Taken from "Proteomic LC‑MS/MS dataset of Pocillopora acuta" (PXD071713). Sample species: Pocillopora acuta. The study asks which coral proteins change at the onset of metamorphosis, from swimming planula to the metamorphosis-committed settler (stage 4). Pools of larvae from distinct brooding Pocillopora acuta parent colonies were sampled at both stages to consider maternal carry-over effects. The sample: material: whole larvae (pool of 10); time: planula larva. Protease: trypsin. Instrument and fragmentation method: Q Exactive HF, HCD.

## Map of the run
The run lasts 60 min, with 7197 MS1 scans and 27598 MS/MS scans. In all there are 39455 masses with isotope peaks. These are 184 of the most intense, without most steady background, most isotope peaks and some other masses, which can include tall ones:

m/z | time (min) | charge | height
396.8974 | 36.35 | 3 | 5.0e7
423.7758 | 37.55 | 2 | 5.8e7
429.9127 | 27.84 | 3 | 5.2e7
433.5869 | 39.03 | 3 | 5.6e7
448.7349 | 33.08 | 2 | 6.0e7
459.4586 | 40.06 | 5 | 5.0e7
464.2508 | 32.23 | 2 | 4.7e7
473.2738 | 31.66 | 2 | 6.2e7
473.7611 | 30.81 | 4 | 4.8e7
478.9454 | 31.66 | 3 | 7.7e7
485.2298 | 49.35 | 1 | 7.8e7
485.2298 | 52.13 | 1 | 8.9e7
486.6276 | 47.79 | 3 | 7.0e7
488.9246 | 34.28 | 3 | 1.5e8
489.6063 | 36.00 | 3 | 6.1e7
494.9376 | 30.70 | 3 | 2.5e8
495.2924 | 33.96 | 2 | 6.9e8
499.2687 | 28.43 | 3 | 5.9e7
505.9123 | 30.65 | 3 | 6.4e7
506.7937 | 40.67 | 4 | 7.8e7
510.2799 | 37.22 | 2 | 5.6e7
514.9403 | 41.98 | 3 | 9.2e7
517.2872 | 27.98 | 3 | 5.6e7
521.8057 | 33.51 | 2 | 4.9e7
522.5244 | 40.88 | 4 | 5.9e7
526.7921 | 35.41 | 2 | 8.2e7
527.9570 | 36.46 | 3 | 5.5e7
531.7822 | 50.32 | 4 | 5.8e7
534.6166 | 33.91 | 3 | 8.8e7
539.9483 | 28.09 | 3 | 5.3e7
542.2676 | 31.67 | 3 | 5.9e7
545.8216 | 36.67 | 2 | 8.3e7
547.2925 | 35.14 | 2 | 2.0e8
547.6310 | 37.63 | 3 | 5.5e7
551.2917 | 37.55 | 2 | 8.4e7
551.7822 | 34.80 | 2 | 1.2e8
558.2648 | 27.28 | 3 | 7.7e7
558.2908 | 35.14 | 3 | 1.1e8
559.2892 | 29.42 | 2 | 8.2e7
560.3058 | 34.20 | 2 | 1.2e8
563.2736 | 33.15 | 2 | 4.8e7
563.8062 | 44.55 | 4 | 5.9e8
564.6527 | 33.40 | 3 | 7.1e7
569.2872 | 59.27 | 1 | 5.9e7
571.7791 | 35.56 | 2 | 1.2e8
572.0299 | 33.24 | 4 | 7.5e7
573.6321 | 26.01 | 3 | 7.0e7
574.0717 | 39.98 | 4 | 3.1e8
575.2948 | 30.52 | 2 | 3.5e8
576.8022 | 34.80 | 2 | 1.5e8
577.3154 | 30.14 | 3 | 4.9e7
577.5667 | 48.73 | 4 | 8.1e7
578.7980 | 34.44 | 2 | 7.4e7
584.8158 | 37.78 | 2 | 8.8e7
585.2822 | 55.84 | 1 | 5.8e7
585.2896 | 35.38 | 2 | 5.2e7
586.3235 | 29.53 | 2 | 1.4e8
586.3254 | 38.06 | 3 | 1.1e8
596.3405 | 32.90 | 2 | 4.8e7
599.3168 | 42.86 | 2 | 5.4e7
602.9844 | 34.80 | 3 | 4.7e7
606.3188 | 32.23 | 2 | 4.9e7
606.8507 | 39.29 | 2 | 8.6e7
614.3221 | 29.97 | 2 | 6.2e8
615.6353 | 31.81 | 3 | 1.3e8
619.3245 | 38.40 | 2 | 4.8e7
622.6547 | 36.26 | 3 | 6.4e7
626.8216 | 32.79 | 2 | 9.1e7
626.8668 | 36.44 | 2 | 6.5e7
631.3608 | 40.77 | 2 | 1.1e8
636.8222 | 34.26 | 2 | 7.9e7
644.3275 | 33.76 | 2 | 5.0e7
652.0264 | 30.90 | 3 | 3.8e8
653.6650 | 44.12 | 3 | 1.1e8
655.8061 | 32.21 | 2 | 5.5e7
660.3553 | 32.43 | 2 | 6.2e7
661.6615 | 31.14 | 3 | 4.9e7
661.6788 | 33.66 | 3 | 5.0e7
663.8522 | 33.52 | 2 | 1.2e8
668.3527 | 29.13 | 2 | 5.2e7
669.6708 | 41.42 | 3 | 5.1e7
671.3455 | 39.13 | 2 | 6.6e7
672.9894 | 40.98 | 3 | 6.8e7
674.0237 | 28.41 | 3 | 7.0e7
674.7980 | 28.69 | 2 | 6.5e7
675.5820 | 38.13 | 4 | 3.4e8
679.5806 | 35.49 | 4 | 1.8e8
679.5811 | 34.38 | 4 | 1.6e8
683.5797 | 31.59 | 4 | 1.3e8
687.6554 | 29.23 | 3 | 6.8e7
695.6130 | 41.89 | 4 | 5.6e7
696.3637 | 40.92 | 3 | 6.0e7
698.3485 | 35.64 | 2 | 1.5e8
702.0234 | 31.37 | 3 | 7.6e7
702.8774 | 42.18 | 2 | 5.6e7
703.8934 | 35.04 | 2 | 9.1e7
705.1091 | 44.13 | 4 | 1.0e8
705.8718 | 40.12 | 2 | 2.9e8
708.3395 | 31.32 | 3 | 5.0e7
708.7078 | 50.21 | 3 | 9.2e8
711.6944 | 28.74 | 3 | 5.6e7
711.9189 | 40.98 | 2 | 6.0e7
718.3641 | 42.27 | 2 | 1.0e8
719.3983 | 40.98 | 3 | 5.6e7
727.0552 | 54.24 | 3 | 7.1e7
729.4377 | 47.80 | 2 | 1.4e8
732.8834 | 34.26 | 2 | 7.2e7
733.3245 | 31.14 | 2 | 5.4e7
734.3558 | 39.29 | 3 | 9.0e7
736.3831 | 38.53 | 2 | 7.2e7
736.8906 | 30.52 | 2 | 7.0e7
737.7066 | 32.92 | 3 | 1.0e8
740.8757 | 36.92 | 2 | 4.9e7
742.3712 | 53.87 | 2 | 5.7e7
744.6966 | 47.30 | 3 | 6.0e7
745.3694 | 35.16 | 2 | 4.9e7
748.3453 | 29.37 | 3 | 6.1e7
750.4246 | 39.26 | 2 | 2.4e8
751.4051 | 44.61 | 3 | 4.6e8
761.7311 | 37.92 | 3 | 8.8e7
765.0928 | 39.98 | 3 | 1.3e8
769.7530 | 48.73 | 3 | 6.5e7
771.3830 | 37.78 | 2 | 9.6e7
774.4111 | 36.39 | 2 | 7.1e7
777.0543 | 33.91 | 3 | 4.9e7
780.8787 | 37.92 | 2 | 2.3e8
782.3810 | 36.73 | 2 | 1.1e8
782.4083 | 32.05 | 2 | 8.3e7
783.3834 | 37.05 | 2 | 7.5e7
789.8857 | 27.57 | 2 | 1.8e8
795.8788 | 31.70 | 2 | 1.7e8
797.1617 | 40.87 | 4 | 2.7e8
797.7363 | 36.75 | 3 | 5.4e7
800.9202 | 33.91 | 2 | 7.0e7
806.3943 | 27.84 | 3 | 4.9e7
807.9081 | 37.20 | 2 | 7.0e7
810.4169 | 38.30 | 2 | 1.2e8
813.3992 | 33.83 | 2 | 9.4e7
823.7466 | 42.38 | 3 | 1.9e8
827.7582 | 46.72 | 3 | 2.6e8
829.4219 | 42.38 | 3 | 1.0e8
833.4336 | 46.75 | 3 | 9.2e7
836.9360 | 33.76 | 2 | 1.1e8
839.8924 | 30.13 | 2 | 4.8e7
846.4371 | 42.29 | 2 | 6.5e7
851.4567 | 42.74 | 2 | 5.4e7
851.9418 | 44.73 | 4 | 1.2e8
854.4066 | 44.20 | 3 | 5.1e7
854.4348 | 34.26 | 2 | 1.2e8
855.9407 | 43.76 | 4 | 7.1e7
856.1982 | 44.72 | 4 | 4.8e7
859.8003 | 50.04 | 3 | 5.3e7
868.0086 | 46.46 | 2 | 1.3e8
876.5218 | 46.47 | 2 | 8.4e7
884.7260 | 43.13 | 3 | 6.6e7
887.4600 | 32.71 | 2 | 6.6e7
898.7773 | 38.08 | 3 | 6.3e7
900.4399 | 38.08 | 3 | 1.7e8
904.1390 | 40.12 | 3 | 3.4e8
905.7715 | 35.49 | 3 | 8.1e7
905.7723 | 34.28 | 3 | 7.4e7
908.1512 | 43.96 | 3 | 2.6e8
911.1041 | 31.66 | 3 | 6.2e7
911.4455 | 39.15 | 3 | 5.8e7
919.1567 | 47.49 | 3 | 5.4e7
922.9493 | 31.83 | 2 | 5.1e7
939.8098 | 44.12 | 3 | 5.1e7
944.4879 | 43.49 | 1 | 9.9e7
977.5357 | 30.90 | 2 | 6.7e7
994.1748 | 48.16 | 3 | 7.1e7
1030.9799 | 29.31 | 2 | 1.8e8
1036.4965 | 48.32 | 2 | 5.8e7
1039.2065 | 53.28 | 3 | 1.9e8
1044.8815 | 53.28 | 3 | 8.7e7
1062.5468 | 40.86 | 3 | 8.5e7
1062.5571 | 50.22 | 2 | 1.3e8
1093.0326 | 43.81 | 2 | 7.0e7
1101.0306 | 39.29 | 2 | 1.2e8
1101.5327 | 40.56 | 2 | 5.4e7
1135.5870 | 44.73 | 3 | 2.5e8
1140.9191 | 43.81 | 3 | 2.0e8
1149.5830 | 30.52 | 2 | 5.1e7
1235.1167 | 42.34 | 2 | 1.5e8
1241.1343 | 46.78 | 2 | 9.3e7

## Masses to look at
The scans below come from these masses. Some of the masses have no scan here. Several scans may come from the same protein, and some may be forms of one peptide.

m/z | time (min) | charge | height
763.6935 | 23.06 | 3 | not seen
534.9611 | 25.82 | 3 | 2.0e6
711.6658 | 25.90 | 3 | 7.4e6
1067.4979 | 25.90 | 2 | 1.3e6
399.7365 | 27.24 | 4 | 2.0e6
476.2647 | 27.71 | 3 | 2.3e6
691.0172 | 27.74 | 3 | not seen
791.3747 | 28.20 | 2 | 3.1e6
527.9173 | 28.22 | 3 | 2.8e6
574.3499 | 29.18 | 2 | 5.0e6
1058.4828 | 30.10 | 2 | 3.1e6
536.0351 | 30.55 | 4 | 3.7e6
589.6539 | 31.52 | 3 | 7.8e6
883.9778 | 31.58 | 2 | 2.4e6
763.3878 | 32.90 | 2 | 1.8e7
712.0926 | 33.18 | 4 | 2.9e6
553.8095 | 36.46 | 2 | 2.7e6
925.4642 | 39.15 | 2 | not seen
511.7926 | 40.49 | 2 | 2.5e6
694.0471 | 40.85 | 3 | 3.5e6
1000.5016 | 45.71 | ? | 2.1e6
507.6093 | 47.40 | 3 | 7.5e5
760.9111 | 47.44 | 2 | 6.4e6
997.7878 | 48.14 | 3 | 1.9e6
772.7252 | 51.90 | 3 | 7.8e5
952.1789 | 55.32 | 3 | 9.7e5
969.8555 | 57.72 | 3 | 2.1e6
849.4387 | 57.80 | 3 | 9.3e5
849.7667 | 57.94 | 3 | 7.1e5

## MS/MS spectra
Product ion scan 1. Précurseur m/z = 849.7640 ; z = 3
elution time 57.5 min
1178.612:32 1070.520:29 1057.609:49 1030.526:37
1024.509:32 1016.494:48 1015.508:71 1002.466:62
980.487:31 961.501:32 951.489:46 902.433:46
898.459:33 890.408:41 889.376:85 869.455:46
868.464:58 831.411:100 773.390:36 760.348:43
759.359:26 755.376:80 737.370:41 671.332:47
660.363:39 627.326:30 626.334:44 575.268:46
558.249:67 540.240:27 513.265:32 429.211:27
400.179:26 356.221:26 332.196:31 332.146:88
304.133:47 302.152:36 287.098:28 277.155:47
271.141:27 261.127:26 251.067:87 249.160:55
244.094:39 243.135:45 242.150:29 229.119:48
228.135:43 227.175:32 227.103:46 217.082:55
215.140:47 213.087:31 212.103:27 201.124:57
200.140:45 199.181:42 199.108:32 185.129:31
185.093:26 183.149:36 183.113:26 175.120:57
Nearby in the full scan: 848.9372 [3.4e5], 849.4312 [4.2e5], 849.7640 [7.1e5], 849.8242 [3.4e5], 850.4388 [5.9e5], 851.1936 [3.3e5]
Peak labels:
755.376	y6+
1015.508	y8+
868.464	y7+
201.124	y2-NH3+
249.160	a2+
277.155	b2+
200.140	y2-H2O+
626.334	y5+
737.370	y6-H2O+
660.363	b6+
961.501	b9+
332.196	y3+
Rank 1: LYVGNIPFGITEN(+0.98)LM(+15.99)IEFFNAK (prob. 65%); or LYVGNIPFGITENLM(+15.99)IEFFNAK picked at isotope +1 (prob. 10%); or LYVGN(+0.98)IPFGITENLM(+15.99)IEFFNAK (prob. 10%)
The extra dalton could be deamidation or an isotope peak.
Protein: Splicing factor U2AF subunit (pdam_00004227, A0A3M6UG56, Pocillopora damicornis)

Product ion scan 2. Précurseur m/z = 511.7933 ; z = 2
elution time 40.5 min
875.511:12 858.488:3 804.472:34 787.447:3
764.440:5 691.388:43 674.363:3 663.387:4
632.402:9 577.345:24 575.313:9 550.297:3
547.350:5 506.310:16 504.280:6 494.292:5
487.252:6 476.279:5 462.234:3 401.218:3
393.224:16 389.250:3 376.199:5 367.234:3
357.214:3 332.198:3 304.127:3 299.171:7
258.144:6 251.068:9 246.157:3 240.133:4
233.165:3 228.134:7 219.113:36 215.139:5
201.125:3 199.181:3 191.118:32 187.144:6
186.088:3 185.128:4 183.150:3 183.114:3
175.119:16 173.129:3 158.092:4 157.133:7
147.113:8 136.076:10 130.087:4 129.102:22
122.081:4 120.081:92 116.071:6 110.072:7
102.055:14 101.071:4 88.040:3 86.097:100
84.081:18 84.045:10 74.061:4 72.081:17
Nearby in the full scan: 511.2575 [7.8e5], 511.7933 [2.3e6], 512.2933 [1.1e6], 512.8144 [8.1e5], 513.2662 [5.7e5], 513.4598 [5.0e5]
Peak labels:
86.097	imm(L/I)
120.081	imm(F)
691.388	y6+
219.113	b2+
804.472	y7+
191.118	a2+
577.345	y5+
506.310	y4+
393.224	y3+
175.119	y1+
875.511	y8+
299.171	internal ALN
157.133	internal AL-CO
228.134	internal LN
376.199	y3-NH3+
158.092	y1-NH3+
185.128	internal AL
674.363	y6-NH3+
332.198	b3+
246.157	y2+
787.447	y7-NH3+
858.488	y8-NH3+
186.088	internal NA
Rank 1: FALNALFAR (prob. 50%); or FALNAIFAR (prob. 50%)
The I/L forms fit the peaks equally well.
Protein: CREG-like beta-barrel domain-containing protein (pdam_00008945, A0A3M6T7G1, Pocillopora damicornis)

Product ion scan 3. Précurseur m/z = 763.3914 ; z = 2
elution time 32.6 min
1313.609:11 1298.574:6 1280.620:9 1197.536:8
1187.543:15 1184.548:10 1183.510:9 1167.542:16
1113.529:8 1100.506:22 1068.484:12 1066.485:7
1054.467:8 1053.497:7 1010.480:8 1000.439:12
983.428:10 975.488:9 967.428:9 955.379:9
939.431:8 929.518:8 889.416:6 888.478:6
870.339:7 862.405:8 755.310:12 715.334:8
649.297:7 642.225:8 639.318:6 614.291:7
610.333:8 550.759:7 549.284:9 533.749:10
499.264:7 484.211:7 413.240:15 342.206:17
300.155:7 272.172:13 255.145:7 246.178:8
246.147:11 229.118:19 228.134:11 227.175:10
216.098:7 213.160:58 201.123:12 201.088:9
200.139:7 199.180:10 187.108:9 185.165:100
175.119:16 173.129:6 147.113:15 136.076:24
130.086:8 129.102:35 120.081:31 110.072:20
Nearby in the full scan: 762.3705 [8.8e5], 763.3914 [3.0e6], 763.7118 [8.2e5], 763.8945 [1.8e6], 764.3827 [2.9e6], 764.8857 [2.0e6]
Peak labels:
185.165	a2+
213.160	b2+
110.072	imm(H)
229.118	y2-NH3+
342.206	b3+
1167.542	b10+
413.240	b4+
1000.439	y8+
246.147	y2+
1313.609	y11+
228.134	y2-H2O+
983.428	y8-NH3+
1280.620	b11+
610.333	y5+
1113.529	y9+
300.155	internal VEA
1053.497	b9+
Rank 1: LVEALC(+57.02)TEHNINL (prob. 99%)
Protein: 40S ribosomal protein S12 (pdam_00000256, A0A3M6UJ77, Pocillopora damicornis)

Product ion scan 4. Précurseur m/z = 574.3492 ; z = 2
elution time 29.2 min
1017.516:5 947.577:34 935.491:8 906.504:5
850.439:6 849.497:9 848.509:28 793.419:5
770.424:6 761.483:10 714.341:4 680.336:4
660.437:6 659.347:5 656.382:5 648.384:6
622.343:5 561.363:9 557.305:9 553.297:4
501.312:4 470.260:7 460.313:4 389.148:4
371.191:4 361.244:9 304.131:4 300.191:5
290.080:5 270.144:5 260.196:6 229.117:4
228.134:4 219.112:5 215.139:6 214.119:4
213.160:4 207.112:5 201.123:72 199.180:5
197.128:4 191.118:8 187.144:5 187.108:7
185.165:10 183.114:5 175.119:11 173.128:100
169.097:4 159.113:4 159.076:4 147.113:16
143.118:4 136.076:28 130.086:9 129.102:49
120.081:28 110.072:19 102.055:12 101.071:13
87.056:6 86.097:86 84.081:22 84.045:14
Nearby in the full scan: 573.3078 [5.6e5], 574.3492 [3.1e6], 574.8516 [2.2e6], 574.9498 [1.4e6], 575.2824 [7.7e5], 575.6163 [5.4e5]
Peak labels:
173.128	a2+
86.097	imm(L/I)
201.123	b2+
129.102	y1-H2O+
947.577	y9+
848.509	y8+
84.081	imm(K-NH3)
147.113	y1+
761.483	y7+
361.244	y3+
130.086	y1-NH3+
561.363	y5+
187.108	internal VS
470.260	b5-H2O+
215.139	internal TL
260.196	y2+
183.114	b2-H2O+
187.144	internal TL-CO
300.191	b3+
460.313	y4+
169.097	internal VS-H2O
159.113	internal VS-CO
197.128	internal TL-H2O
Rank 1: TVVSTVTVTLK (prob. 99%)
Protein: SCP domain-containing protein (pdam_00006753, A0A3M6UW74, Pocillopora damicornis)

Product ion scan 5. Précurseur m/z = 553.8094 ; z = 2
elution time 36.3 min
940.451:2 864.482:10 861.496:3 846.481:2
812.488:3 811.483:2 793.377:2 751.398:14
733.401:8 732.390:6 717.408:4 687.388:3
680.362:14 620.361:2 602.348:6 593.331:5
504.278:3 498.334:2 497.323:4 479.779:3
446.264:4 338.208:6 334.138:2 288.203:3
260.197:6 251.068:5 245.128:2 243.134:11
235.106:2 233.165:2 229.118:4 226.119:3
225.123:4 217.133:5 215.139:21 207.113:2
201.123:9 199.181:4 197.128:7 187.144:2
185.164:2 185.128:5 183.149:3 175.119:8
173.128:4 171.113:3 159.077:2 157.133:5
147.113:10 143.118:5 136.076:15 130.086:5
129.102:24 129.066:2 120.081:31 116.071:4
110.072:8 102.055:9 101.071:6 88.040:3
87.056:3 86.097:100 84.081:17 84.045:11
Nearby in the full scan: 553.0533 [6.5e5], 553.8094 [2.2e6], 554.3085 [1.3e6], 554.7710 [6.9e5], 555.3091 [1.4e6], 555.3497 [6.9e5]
Peak labels:
86.097	imm(L/I)
120.081	imm(F)
129.102	y1-H2O+
215.139	a2+
84.081	imm(K-NH3)
751.398	y7+
680.362	y6+
243.134	b2+
84.045	imm(E-H2O)
864.482	y8+
147.113	y1+
102.055	a1+
338.208	b3-H2O+
260.197	y2+
593.331	y5+
157.133	internal LA-CO
185.128	internal LA
130.086	y1-NH3+
446.264	y4+
225.123	b2-H2O+
207.113	internal SF-CO
159.077	internal AS
235.106	internal SF
334.138	internal FGE
Rank 1: ELLASFGELK (prob. 99%)
Protein: Splicing factor U2AF subunit (pdam_00004227, A0A3M6UG56, Pocillopora damicornis)
Likely co-fragmented peptide: RIAVGIGSGIDISELR, 3+, precursor 552.65. Ions: y1+ 175.119, y2+ 288.203, b5+ 497.323, y4+ 504.278, y6+ 732.390, b9+ 811.483

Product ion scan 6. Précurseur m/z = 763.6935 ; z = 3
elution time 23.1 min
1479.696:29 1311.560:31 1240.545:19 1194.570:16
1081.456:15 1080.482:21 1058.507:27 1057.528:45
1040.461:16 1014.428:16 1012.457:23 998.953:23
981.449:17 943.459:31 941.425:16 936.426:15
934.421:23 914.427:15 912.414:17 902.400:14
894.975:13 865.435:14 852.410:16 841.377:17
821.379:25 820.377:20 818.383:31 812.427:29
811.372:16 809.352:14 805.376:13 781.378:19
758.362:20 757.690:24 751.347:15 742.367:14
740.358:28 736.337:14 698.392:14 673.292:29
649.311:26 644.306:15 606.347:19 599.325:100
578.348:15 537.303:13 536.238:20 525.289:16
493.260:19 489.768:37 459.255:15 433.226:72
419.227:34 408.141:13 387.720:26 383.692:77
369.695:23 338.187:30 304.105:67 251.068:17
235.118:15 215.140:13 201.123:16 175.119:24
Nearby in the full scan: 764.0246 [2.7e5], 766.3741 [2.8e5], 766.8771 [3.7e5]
Peak labels:
383.692	b6++
433.226	b7++
489.768	b8++
1311.560	y11+
338.187	b3-H2O+
757.690	precursor-H2O+++
606.347	b5+
493.260	b4+
841.377	b14++
852.410	y7+
525.289	b9++
578.348	a5+
865.435	b7+
537.303	y4+
Rank 1: RQAHLC(+57.02)VLANNC(+57.02)DEAQYVK (prob. 90%)
Protein: 40S ribosomal protein S12 (pdam_00000256, A0A3M6UJ77, Pocillopora damicornis)
Likely co-fragmented peptide: KYEDIC(+57.02)PSTHNMNVPNVNR, 3+, precursor 763.36. Ions: y1+ 175.119, b4+ 536.238, y5+ 599.325, y6+ 698.392, b6+ 809.352, y10+ 1194.570

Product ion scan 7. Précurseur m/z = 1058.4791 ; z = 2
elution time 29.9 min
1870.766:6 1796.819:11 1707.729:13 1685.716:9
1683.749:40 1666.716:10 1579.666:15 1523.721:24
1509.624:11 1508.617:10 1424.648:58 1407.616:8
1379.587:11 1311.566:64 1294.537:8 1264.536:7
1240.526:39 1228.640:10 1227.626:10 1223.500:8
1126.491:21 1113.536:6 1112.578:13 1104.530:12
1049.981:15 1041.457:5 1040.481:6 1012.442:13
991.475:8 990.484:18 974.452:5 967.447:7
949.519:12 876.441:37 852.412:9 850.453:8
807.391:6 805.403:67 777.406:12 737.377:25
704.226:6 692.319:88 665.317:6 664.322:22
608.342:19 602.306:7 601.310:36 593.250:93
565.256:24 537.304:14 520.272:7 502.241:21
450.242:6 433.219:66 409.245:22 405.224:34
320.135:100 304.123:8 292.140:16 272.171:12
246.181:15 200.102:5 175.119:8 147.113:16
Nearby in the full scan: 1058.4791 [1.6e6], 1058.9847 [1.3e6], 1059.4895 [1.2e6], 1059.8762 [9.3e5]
Relative to scan 6, this peptide measures about 173.12 Da lighter. Recurring here: scan 6's y4+, y7+ and y11+. Moved by the same mass: scan 6's b7+ to 692.319 (b6+ here).
Peak labels:
320.135	b3+
593.250	b5+
692.319	b6+
805.403	b7+
433.219	b4+
1311.566	y11+
1424.648	y12+
1683.749	y14+
1240.526	y10+
876.441	b8+
405.224	a4+
737.377	y6+
565.256	a5+
1523.721	y13+
409.245	y3+
664.322	a6+
1126.491	y9+
608.342	y5+
990.484	b9+
292.140	a3+
147.113	y1+
246.181	y2+
1579.666	b14+
537.304	y4+
1707.729	b15+
1012.442	y8+
777.406	a7+
1104.530	b10+
1509.624	b13+ isotope
1796.819	y15+
1379.587	b12+
1508.617	b13+
1666.716	y14-NH3+
852.412	y7+
1223.500	y10-NH3+
1294.537	y11-NH3+
1407.616	y12-NH3+
967.447	y16++
520.272	y4-NH3+
200.102	internal AQ
Rank 1: (-17.03)-QAHLC(+57.02)VLANNC(+57.02)DEAQYVK (prob. 99%)
Protein: 40S ribosomal protein S12 (pdam_00000256, A0A3M6UJ77, Pocillopora damicornis)

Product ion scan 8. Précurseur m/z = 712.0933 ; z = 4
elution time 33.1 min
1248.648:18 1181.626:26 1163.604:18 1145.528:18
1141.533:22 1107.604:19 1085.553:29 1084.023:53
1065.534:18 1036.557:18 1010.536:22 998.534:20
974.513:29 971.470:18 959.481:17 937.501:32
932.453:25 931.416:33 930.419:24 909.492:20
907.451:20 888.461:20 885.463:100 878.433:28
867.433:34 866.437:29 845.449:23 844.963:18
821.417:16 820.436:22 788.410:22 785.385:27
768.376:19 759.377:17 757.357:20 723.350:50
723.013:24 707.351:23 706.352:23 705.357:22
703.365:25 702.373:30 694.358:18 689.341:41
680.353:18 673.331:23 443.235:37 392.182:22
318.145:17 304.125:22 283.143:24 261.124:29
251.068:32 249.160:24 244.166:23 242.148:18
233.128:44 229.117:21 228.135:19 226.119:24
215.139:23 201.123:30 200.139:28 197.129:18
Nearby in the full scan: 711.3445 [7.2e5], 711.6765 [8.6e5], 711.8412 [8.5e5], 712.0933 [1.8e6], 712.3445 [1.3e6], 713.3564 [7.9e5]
Peak labels:
885.463	y7+
1084.023	y17++
723.350	y17+++ isotope
689.341	y5+
443.235	y7++
723.013	y17+++
707.351	precursor-H2O++++
706.352	y11++
788.410	y6+
757.357	b7-H2O+
998.534	y8+
971.470	y15++
1248.648	y10+
318.145	internal GPY
Rank 1: VGPYFNPQETYHYYSLPVC(+57.02)RPEK picked at isotope +1 (prob. 75%); or VGPYFN(+0.98)PQETYHYYSLPVC(+57.02)RPEK (prob. 15%)
The extra dalton could be deamidation or an isotope peak.
Protein: Transmembrane 9 superfamily member (pdam_00011768, A0A3M6U2F9, Pocillopora damicornis)

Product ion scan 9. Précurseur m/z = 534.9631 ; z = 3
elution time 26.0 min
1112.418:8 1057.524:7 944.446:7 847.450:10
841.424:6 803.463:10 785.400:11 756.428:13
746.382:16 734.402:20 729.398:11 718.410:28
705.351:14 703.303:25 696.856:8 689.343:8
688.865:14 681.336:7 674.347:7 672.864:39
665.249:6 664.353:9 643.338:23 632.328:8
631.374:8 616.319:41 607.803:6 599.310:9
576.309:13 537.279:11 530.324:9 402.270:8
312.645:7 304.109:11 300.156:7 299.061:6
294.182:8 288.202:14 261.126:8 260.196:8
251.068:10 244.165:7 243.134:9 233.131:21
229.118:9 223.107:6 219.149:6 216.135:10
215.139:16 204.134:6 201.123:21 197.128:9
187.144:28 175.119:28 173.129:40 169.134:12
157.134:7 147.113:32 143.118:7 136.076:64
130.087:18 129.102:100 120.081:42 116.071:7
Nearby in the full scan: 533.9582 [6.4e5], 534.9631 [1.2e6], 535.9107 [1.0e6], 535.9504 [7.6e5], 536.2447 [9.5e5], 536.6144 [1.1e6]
Peak labels:
129.102	y1-H2O+
147.113	y1+
718.410	y7+
643.338	b6+
130.087	y1-NH3+
756.428	b7+
537.279	b10++
847.450	y8+
216.135	b2+
530.324	y5+
260.196	y2+
402.270	y4+
631.374	y6+
Rank 1: SKLQADLESTQAALK (prob. 99%)
Protein: Leucine zipper transcription factor-like protein 1 (pdam_00012661, A0A3M6U101, Pocillopora damicornis)

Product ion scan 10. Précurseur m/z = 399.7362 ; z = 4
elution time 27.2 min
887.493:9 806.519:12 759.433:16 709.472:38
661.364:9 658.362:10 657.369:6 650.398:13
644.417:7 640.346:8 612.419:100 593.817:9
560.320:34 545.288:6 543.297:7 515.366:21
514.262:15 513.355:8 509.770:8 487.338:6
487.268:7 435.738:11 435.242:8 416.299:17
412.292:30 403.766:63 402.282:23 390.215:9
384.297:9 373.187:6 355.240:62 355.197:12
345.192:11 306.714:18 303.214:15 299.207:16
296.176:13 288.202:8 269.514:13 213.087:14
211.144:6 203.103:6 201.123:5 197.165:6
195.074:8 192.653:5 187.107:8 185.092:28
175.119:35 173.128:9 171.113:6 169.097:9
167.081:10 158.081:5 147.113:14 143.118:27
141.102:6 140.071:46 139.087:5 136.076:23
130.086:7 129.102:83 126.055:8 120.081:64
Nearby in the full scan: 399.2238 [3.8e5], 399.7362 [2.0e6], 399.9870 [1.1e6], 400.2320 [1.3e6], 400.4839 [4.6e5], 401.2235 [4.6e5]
Peak labels:
612.419	y5+
355.240	y6++
709.472	y6+
175.119	y1+
515.366	y4+
306.714	y5++
416.299	y3+
303.214	y2+
187.107	a2+
Rank 1: VDDLKVESPPVLKR picked at isotope +1 (prob. 90%)

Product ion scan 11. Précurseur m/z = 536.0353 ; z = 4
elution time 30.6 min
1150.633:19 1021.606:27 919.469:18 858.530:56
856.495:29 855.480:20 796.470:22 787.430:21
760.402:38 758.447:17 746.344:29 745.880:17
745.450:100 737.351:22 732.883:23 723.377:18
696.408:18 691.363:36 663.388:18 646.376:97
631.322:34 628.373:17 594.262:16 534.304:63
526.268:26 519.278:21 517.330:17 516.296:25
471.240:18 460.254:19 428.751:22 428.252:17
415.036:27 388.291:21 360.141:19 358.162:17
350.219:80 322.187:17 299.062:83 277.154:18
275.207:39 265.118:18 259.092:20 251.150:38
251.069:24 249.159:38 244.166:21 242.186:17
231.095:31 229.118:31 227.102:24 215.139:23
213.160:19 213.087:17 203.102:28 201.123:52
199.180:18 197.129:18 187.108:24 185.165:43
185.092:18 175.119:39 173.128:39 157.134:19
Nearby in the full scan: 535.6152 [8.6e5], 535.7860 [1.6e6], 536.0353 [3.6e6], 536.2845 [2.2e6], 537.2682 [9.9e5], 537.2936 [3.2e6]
Peak labels:
745.450	y6+
646.376	y5+
350.219	b3+
534.304	b5+
858.530	y7+
185.165	a2+
275.207	y2+
760.402	b7+
1021.606	y8+
516.296	b5-H2O+
388.291	y3+
1150.633	y9+
213.160	b2+
360.141	internal ETE
358.162	internal VEE
517.330	y4+
628.373	y5-H2O+
Rank 1: VLHPSPETEEYLVEEIKK picked at isotope +1 (prob. 90%)

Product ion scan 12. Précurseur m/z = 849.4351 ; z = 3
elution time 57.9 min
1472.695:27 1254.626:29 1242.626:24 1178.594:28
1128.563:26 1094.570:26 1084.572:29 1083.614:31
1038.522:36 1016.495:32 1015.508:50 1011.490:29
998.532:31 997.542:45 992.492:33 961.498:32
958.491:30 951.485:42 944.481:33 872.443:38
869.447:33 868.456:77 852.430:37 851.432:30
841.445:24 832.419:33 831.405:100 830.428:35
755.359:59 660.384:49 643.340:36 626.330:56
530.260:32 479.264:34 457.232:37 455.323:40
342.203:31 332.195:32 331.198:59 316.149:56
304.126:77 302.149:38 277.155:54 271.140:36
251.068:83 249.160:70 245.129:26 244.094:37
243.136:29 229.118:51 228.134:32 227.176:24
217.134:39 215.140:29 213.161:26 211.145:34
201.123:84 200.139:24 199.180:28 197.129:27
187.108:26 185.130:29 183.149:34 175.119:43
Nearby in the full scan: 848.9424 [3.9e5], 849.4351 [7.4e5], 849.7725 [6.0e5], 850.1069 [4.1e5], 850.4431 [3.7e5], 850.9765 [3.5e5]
Peak labels:
201.123	y2-NH3+
868.456	y7+
249.160	a2+
755.359	y6+
626.330	y5+
277.155	b2+
1015.508	y8+
660.384	b6+
302.149	internal PFG
643.340	b6-NH3+
271.140	internal VGN
479.264	y4+
944.481	b9-NH3+
530.260	b5-NH3+
961.498	b9+
332.195	y3+
851.432	y7-NH3+
1472.695	y12+
1128.563	y9+
1242.626	y10+
200.139	y2-H2O+
Rank 1: LYVGNIPFGITENLM(+15.99)IEFFNAK (prob. 99%)
Protein: Splicing factor U2AF subunit (pdam_00004227, A0A3M6UG56, Pocillopora damicornis)

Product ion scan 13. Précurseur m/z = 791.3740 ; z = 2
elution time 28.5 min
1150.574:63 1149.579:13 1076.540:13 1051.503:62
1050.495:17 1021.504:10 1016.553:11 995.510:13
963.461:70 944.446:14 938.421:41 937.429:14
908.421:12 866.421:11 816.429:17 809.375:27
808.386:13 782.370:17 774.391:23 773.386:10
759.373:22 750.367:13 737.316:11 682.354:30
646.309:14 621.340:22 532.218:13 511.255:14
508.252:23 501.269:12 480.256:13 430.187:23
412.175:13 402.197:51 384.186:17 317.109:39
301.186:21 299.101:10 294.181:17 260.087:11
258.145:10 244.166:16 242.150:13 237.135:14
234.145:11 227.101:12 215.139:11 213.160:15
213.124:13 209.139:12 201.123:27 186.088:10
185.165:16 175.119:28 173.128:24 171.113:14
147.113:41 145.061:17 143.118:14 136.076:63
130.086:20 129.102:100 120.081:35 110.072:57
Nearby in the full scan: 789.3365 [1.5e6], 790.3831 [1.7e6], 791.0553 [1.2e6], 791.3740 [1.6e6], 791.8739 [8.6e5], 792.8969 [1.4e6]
Peak labels:
129.102	y1-H2O+
136.076	imm(Y)
110.072	imm(H)
147.113	y1+
120.081	imm(F)
759.373	precursor-CH4SO++
130.086	y1-NH3+
294.181	y2+
782.370	precursor-H2O++
737.316	b7+
Rank 1: EGQAHDVIM(+15.99)QYFK (prob. 90%)
Protein: 40S ribosomal protein S12 (pdam_00000256, A0A3M6UJ77, Pocillopora damicornis)

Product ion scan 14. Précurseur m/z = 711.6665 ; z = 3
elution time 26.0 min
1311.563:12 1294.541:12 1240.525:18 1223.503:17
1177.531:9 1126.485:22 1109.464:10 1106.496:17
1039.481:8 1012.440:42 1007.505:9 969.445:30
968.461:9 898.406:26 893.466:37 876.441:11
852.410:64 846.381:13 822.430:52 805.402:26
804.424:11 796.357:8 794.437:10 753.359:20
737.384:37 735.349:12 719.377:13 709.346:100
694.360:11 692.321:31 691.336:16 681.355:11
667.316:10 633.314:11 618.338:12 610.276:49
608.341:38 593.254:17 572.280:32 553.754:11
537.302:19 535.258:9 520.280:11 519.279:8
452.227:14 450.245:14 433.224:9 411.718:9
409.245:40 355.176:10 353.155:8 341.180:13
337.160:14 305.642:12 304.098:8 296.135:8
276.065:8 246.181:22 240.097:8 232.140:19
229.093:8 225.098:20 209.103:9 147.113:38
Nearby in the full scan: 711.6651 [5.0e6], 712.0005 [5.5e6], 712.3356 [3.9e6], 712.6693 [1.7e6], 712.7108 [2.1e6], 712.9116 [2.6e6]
Against scan 7, this peptide measures about 17.03 Da heavier. Shared peaks include scan 7's y4+, y5+, y6+, y7+, y8+, y9+, y10+ and y11+. Shifted by that mass: scan 7's b3+ to 337.160, b4+ to 450.245, b5+ to 610.276, b6+ to 709.346, b7+ to 822.430.
Peak labels:
709.346	b6+
852.410	y7+
822.430	b7+
610.276	b5+
1012.440	y8+
409.245	y3+
608.341	y5+
147.113	y1+
893.466	b8+
737.384	y6+
692.321	b6-NH3+
805.402	b7-NH3+
1126.485	y9+
246.181	y2+
753.359	y13-H2O++
537.302	y4+
1240.525	y10+
593.254	b5-NH3+
1223.503	y10-NH3+
691.336	b6-H2O+
450.245	b4+
337.160	b3+
719.377	y6-H2O+
305.642	b5++
1294.541	y11-NH3+
1311.563	y11+
804.424	b7-H2O+
520.280	y4-NH3+
876.441	b8-NH3+
1109.464	y9-NH3+
794.437	a7+
355.176	b6++
433.224	b4-NH3+
411.718	b7++
1007.505	b9+
209.103	internal AH
229.093	internal NN
276.065	internal C(+57.02)D
Rank 1: QAHLC(+57.02)VLANNC(+57.02)DEAQYVK (prob. 99%)
Protein: 40S ribosomal protein S12 (pdam_00000256, A0A3M6UJ77, Pocillopora damicornis)

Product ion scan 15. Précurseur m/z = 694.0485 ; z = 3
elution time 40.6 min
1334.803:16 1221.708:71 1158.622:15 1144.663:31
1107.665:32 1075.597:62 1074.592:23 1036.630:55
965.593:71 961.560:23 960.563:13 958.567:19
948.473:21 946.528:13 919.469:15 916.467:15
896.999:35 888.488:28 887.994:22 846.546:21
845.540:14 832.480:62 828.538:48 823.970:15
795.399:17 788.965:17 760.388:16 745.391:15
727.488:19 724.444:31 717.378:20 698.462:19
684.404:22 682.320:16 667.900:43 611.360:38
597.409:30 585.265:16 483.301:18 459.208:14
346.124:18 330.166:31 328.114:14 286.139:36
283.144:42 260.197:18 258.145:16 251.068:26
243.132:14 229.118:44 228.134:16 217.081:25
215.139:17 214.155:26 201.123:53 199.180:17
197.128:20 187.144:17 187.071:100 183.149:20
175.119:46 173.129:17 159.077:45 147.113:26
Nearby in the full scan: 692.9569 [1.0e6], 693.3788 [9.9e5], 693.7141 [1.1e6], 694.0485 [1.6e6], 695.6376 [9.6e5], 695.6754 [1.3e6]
Peak labels:
187.071	b2+
965.593	y8+
1221.708	y11+
832.480	y15++
1036.630	y9+
201.123	internal EV-CO
828.538	y7+
175.119	y1+
159.077	a2+
229.118	internal EV
667.900	y12++
611.360	y11++
286.139	b3+
896.999	y16++
1107.665	y10+
724.444	y13++
330.166	internal SEL
888.488	y16-NH3++
217.081	internal ES
887.994	y16-H2O++
727.488	y6+
483.301	y8++
346.124	internal ESE
788.965	y14++
1334.803	y12+
258.145	a3+
228.134	internal IN
823.970	y15-NH3++
328.114	internal ESE-H2O
459.208	internal ESEL
946.528	y17++
Rank 1: GEVESELINAAHTNVLLLR picked at isotope +2 (prob. 99%)
Protein: Leucine zipper transcription factor-like protein 1 (pdam_00012661, A0A3M6U101, Pocillopora damicornis)

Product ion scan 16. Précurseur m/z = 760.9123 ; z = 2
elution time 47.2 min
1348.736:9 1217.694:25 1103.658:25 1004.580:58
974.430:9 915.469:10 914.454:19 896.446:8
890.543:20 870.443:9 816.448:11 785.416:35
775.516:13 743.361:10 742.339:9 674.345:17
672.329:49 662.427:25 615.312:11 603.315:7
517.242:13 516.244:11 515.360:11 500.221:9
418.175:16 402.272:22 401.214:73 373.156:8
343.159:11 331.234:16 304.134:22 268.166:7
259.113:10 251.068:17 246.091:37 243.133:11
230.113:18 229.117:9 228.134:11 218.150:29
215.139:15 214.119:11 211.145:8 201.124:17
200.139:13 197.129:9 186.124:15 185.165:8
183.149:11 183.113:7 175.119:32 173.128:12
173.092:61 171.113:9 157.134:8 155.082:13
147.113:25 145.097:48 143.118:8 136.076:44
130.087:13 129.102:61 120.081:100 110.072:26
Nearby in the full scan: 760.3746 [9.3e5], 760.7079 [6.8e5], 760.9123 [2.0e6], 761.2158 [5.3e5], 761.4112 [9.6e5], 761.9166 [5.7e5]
Peak labels:
120.081	imm(F)
173.092	b2+
129.102	y1-H2O+
1004.580	y9+
145.097	a2+
246.091	internal MN
218.150	y2+
662.427	y6+
147.113	y1+
1103.658	y10+
1217.694	y11+
304.134	b3+
402.272	y4+
890.543	y8+
201.124	y2-NH3+
331.234	y3+
418.175	b4+
186.124	internal NV-CO
130.087	y1-NH3+
155.082	b2-H2O+
200.139	y2-H2O+
775.516	y7+
517.242	b5+
214.119	internal NV
515.360	y5+
1348.736	y12+
229.117	internal DI
500.221	b5-NH3+
Rank 1: TAMNVNDIFLAIAK (prob. 99%)
Protein: small monomeric GTPase (pdam_00016414, A0A3M6TC28, Pocillopora damicornis)

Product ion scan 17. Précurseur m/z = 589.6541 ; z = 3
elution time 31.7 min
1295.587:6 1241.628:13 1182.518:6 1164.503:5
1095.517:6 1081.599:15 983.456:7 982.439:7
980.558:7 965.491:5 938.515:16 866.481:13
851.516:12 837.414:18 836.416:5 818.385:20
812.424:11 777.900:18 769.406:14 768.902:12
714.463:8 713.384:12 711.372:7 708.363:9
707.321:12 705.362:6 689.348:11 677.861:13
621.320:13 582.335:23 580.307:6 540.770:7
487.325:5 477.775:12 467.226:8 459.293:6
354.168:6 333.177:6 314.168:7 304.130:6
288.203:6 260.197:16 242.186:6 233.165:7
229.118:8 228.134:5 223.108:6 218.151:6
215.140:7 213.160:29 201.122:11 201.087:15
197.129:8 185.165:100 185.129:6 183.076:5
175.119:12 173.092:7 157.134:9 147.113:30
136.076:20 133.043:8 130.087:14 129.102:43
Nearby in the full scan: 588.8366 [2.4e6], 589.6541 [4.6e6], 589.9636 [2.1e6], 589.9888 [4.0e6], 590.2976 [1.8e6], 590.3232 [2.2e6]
Against scan 3, the neutral mass is about 241.17 Da heavier. Shared peaks include scan 3's b2+. Moved by the same mass: scan 3's y2+ to 487.325 (y4+ here), y5+ to 851.516 (y7+ here), y8+ to 1241.628 (y10+ here).
Peak labels:
185.165	a2+
129.102	y1-H2O+
147.113	y1+
213.160	b2+
777.900	y13++
260.197	y2+
1081.599	y9+
201.087	internal EA
769.406	y13-H2O++ isotope
130.087	y1-NH3+
621.320	y10++
1241.628	y10+
677.861	y11++
713.384	y12++
851.516	y7+
768.902	y13-H2O++
201.122	internal VE-CO
157.134	internal AL-CO
229.118	internal VE
133.043	imm(C(cam))
980.558	y8+
173.092	internal EA-CO
185.129	internal AL
242.186	y2-H2O+
228.134	internal NI
487.325	y4+
183.076	internal EA-H2O
Rank 1: LVEALC(+57.02)TEHNINLLK (prob. 99%)
Protein: 40S ribosomal protein S12 (pdam_00000256, A0A3M6UJ77, Pocillopora damicornis)

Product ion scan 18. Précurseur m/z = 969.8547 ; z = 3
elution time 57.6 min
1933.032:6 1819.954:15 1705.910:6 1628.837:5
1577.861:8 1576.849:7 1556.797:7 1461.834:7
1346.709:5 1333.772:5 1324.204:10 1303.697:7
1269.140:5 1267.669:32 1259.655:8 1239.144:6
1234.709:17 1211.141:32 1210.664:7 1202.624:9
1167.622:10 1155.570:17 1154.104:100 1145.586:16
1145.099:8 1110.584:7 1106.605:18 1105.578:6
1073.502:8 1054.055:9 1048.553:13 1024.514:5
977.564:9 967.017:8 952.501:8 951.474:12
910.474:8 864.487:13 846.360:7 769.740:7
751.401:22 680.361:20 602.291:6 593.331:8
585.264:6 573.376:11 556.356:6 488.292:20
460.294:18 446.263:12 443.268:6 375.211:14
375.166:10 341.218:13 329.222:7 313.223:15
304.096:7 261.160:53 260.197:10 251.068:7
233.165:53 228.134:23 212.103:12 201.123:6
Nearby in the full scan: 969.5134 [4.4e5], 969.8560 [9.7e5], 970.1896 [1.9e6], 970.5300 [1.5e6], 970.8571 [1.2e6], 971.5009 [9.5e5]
Against scan 5, the neutral mass is about 1800.94 Da heavier. The peaks in common include scan 5's y2+, y4+, y5+, y6+, y7+ and y8+.
Peak labels:
1154.104	y20++
261.160	b2+
233.165	a2+
1267.669	y23++
228.134	internal LN
751.401	y7+
488.292	b5+
680.361	y6+
1106.605	y10+
460.294	a5+
1234.709	y11+
1145.586	y20-NH3++
1819.954	y16+
341.218	internal IGGL
864.487	y8+
1048.553	y18++
212.103	internal PN
446.263	y4+
260.197	y2+
375.166	internal PNY
1324.204	y24++
977.564	y9+
967.017	y17++
1145.099	y20-H2O++
1577.861	y14+ isotope
593.331	y5+
910.474	y16++
1576.849	y14+
1556.797	b14-H2O+
1461.834	y13+
602.291	internal PNYLN
1239.144	y22++
1933.032	y17+
1105.578	y19++
1705.910	y15+
1333.772	y12+
Rank 1: IFIGGLPNYLNEDQVKELLASFGELK (prob. 99%)
Protein: Splicing factor U2AF subunit (pdam_00004227, A0A3M6UG56, Pocillopora damicornis)

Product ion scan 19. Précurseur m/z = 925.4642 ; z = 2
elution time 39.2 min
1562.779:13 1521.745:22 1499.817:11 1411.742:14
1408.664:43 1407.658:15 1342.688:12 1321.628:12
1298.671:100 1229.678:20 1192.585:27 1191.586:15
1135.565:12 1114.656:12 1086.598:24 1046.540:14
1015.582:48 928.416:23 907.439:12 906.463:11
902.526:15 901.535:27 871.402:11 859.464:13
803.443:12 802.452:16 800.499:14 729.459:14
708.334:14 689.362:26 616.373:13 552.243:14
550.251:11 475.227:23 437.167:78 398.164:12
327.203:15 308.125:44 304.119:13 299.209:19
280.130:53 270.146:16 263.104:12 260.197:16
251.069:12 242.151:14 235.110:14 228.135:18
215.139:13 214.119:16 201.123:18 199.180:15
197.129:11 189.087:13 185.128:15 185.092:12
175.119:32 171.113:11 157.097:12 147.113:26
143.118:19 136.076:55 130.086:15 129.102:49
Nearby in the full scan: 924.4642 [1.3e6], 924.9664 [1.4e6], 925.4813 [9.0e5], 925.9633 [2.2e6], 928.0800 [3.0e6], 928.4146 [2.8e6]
Peak labels:
129.102	y1-H2O+
1015.582	y9+
901.535	y8+
147.113	y1+
1229.678	y11+
260.197	y2+
270.146	b3-H2O+
130.086	y1-NH3+
729.459	y6+
800.499	y7+
616.373	y5+
1562.779	y14+
189.087	b2+
1114.656	y10+
Rank 1: TSVGEM(+15.99)DVNTALQEVLK (prob. 99%)
Protein: 40S ribosomal protein S12 (pdam_00000256, A0A3M6UJ77, Pocillopora damicornis)

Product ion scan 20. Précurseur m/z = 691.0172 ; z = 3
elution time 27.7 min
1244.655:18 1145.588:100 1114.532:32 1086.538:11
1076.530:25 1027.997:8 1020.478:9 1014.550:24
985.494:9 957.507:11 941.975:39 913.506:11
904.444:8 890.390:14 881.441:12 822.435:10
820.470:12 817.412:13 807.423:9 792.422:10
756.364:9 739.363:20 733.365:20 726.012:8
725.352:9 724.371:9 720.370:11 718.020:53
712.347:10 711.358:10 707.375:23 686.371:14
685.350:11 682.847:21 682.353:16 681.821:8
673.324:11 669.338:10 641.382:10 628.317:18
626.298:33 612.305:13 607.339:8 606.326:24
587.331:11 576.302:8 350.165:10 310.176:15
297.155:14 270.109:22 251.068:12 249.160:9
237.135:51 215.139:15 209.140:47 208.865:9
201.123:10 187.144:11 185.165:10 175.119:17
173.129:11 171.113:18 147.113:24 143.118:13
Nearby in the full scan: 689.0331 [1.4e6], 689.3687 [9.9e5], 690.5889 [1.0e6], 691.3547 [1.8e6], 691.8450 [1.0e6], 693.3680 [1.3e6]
Peak labels:
626.298	b10++
1114.532	b9+
147.113	y1+
606.326	y5+
707.375	y6+
682.847	b11++
733.365	b12++
310.176	y2+
297.155	internal PAQ
817.412	b14++
881.441	b15++
685.350	precursor-NH3+++
1086.538	a9+
957.507	y8+
822.435	b7+
807.423	y14++
985.494	b8+
724.371	b12-H2O++
Rank 1: WDRPPIGYEHLTPAQYK (prob. 99%)
Protein: Splicing factor U2AF subunit (pdam_00004227, A0A3M6UG56, Pocillopora damicornis)

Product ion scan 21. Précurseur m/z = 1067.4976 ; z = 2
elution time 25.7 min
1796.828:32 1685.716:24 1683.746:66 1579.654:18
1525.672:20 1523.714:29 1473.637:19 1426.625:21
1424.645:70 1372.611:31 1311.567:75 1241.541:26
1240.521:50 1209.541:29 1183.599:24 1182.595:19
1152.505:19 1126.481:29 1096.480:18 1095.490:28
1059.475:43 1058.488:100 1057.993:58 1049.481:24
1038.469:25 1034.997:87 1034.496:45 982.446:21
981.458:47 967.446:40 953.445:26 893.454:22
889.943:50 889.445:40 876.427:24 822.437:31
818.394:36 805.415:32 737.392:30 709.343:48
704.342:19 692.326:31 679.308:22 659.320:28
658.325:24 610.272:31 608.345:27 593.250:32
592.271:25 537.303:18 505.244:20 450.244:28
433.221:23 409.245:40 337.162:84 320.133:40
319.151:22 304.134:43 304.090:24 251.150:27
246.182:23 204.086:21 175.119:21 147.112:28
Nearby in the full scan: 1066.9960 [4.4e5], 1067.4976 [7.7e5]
Peak labels:
1058.488	precursor-NH3++
337.162	b3+
1311.567	y11+
1424.645	y12+
1683.746	y14+
1057.993	precursor-H2O++
1240.521	y10+
709.343	b6+
320.133	b3-NH3+
967.446	y16++
409.245	y3+
805.415	b7-NH3+
593.250	b5-NH3+
1796.828	y15+
610.272	b5+
692.326	b6-NH3+
822.437	b7+
737.392	y6+
1126.481	y9+
1523.714	y13+
147.112	y1+
450.244	b4+
251.150	internal HL
608.345	y5+
592.271	b5-H2O+
876.427	b8-NH3+
246.182	y2+
433.221	b4-NH3+
893.454	b8+
319.151	b3-H2O+
1525.672	b13+
537.303	y4+
1579.654	b14-NH3+
Rank 1: QAHLC(+57.02)VLANNC(+57.02)DEAQYVK picked at isotope +1 (prob. 99%)
Protein: 40S ribosomal protein S12 (pdam_00000256, A0A3M6UJ77, Pocillopora damicornis)

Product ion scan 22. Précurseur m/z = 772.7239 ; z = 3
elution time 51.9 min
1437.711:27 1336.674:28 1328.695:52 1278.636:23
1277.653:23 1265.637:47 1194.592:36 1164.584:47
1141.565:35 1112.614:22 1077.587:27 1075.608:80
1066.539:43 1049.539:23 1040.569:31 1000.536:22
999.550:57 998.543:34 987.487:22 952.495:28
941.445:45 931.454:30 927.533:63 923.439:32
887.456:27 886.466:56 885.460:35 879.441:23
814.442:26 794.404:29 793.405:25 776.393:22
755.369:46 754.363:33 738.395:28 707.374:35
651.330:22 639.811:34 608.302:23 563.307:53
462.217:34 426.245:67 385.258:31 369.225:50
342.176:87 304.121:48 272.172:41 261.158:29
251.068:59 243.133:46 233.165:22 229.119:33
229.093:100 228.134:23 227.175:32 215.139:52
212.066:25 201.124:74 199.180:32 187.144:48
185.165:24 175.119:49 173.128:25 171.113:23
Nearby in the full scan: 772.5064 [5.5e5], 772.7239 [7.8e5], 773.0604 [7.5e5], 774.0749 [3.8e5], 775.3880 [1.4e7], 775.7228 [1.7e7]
Peak labels:
229.093	b2+
342.176	b3+
426.245	y4+
563.307	y5+
369.225	y3+
175.119	y1+
1265.637	y11+
1066.539	y9+
272.172	y2+
1194.592	y10+
952.495	y8+
1336.674	y12+
1437.711	y13+
212.066	b2-NH3+
987.487	y17++
Rank 1: NNLIEFFTAAQNEFIHGPPR picked at isotope +1 (prob. 99%)
Protein: Cap-specific mRNA (nucleoside-2'-O-)-methyltransferase 1 (pdam_00000655, A0A3M6TY04, Pocillopora damicornis)

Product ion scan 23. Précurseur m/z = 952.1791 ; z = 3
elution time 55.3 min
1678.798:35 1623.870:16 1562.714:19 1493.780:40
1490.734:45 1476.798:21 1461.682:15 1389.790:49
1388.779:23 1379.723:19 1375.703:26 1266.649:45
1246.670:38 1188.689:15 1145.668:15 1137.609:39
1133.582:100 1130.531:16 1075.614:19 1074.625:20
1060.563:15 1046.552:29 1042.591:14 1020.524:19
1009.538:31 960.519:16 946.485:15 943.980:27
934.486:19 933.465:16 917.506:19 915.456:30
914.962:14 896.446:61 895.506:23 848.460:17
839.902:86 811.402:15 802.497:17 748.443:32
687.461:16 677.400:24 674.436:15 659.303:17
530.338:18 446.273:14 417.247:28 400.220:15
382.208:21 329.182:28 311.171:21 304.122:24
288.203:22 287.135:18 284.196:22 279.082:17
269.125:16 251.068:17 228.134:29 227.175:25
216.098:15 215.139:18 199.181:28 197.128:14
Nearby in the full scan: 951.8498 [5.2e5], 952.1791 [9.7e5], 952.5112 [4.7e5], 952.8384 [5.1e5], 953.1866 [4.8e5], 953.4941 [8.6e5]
Peak labels:
1266.649	y10+
1493.780	y12+
1137.609	y9+
748.443	y6+
1009.538	y8+
228.134	b2+
329.182	b3+
417.247	y3+
677.400	y5+
895.506	y7+
284.196	internal VIA
288.203	y2+
311.171	b3-H2O+
382.208	b4-H2O+
1379.723	y11+
287.135	internal NTA
960.519	b10-NH3+
269.125	internal PGN
400.220	b4+
Rank 1: LNTAPGNPVIAAQINLEQNFAFIELR picked at isotope +1 (prob. 85%); or LNTAPGN(+0.98)PVIAAQINLEQNFAFIELR (prob. 10%)
The extra dalton could be deamidation or an isotope peak.
Protein: Splicing factor U2AF subunit (pdam_00004227, A0A3M6UG56, Pocillopora damicornis)

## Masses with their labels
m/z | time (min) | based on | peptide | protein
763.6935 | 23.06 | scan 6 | RQAHLC(+57.02)VLANNC(+57.02)DEAQYVK | 40S ribosomal protein S12 (A0A3M6UJ77)
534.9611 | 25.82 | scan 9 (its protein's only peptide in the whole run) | SKLQADLESTQAALK | Leucine zipper transcription factor-like protein 1 (A0A3M6U101) (rests on one peptide)
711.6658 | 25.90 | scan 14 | QAHLC(+57.02)VLANNC(+57.02)DEAQYVK | 40S ribosomal protein S12 (A0A3M6UJ77)
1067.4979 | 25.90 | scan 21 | QAHLC(+57.02)VLANNC(+57.02)DEAQYVK picked at isotope +1 | 40S ribosomal protein S12 (A0A3M6UJ77)
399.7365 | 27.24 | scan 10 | VDDLKVESPPVLKR picked at isotope +1 | -
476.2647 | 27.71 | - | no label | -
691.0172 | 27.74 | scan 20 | WDRPPIGYEHLTPAQYK | Splicing factor U2AF subunit (A0A3M6UG56)
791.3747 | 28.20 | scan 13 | EGQAHDVIM(+15.99)QYFK | 40S ribosomal protein S12 (A0A3M6UJ77)
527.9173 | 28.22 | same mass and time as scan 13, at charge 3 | EGQAHDVIM(+15.99)QYFK | 40S ribosomal protein S12 (A0A3M6UJ77)
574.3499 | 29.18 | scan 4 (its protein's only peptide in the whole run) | TVVSTVTVTLK | SCP domain-containing protein (A0A3M6UW74) (rests on one peptide)
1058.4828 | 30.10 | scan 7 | (-17.03)-QAHLC(+57.02)VLANNC(+57.02)DEAQYVK | 40S ribosomal protein S12 (A0A3M6UJ77)
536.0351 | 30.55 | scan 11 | VLHPSPETEEYLVEEIKK picked at isotope +1 | -
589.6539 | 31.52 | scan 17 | LVEALC(+57.02)TEHNINLLK | 40S ribosomal protein S12 (A0A3M6UJ77)
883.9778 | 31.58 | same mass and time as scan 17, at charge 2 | LVEALC(+57.02)TEHNINLLK | 40S ribosomal protein S12 (A0A3M6UJ77)
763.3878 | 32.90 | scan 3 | LVEALC(+57.02)TEHNINL | 40S ribosomal protein S12 (A0A3M6UJ77)
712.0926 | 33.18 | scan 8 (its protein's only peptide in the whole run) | VGPYFNPQETYHYYSLPVC(+57.02)RPEK picked at isotope +1 (uncertain) | Transmembrane 9 superfamily member (A0A3M6U2F9) (rests on one peptide)
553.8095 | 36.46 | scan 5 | ELLASFGELK | Splicing factor U2AF subunit (A0A3M6UG56)
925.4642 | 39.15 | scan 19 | TSVGEM(+15.99)DVNTALQEVLK | 40S ribosomal protein S12 (A0A3M6UJ77)
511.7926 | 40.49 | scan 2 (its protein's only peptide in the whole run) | FALNALFAR (I or L uncertain) | CREG-like beta-barrel domain-containing protein (A0A3M6T7G1) (rests on one peptide)
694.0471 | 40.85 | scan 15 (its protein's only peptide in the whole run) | GEVESELINAAHTNVLLLR picked at isotope +2 | Leucine zipper transcription factor-like protein 1 (A0A3M6U101) (rests on one peptide)
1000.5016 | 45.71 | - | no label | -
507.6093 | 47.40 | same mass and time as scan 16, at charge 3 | TAMNVNDIFLAIAK | small monomeric GTPase (A0A3M6TC28)
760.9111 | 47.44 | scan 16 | TAMNVNDIFLAIAK | small monomeric GTPase (A0A3M6TC28)
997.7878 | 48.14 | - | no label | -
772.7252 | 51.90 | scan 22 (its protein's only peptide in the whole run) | NNLIEFFTAAQNEFIHGPPR picked at isotope +1 | Cap-specific mRNA (nucleoside-2'-O-)-methyltransferase 1 (A0A3M6TY04) (rests on one peptide)
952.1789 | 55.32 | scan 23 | LNTAPGNPVIAAQINLEQNFAFIELR picked at isotope +1 | Splicing factor U2AF subunit (A0A3M6UG56)
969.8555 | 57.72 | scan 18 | IFIGGLPNYLNEDQVKELLASFGELK | Splicing factor U2AF subunit (A0A3M6UG56)
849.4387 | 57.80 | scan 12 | LYVGNIPFGITENLM(+15.99)IEFFNAK | Splicing factor U2AF subunit (A0A3M6UG56)
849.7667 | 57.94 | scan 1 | LYVGNIPFGITEN(+0.98)LM(+15.99)IEFFNAK (uncertain) | Splicing factor U2AF subunit (A0A3M6UG56)

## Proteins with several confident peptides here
- Scans 1, 5, 12, 18, 20 and 23: 5 peptides of Splicing factor U2AF subunit (pdam_00004227, A0A3M6UG56, Pocillopora damicornis). These scans cover residues 23-39, 76-97, 103-128 and 186-211 of its 397 residues.
- Scans 3, 6, 7, 13, 14, 17, 19 and 21: 6 peptides of 40S ribosomal protein S12 (pdam_00000256, A0A3M6UJ77, Pocillopora damicornis). These scans cover residues 13-29, 51-84 and 123-135 of its 140 residues.
- Scans 9 and 15: 2 peptides of Leucine zipper transcription factor-like protein 1 (pdam_00012661, A0A3M6U101, Pocillopora damicornis). These scans cover residues 66-84 and 186-200 of its 303 residues.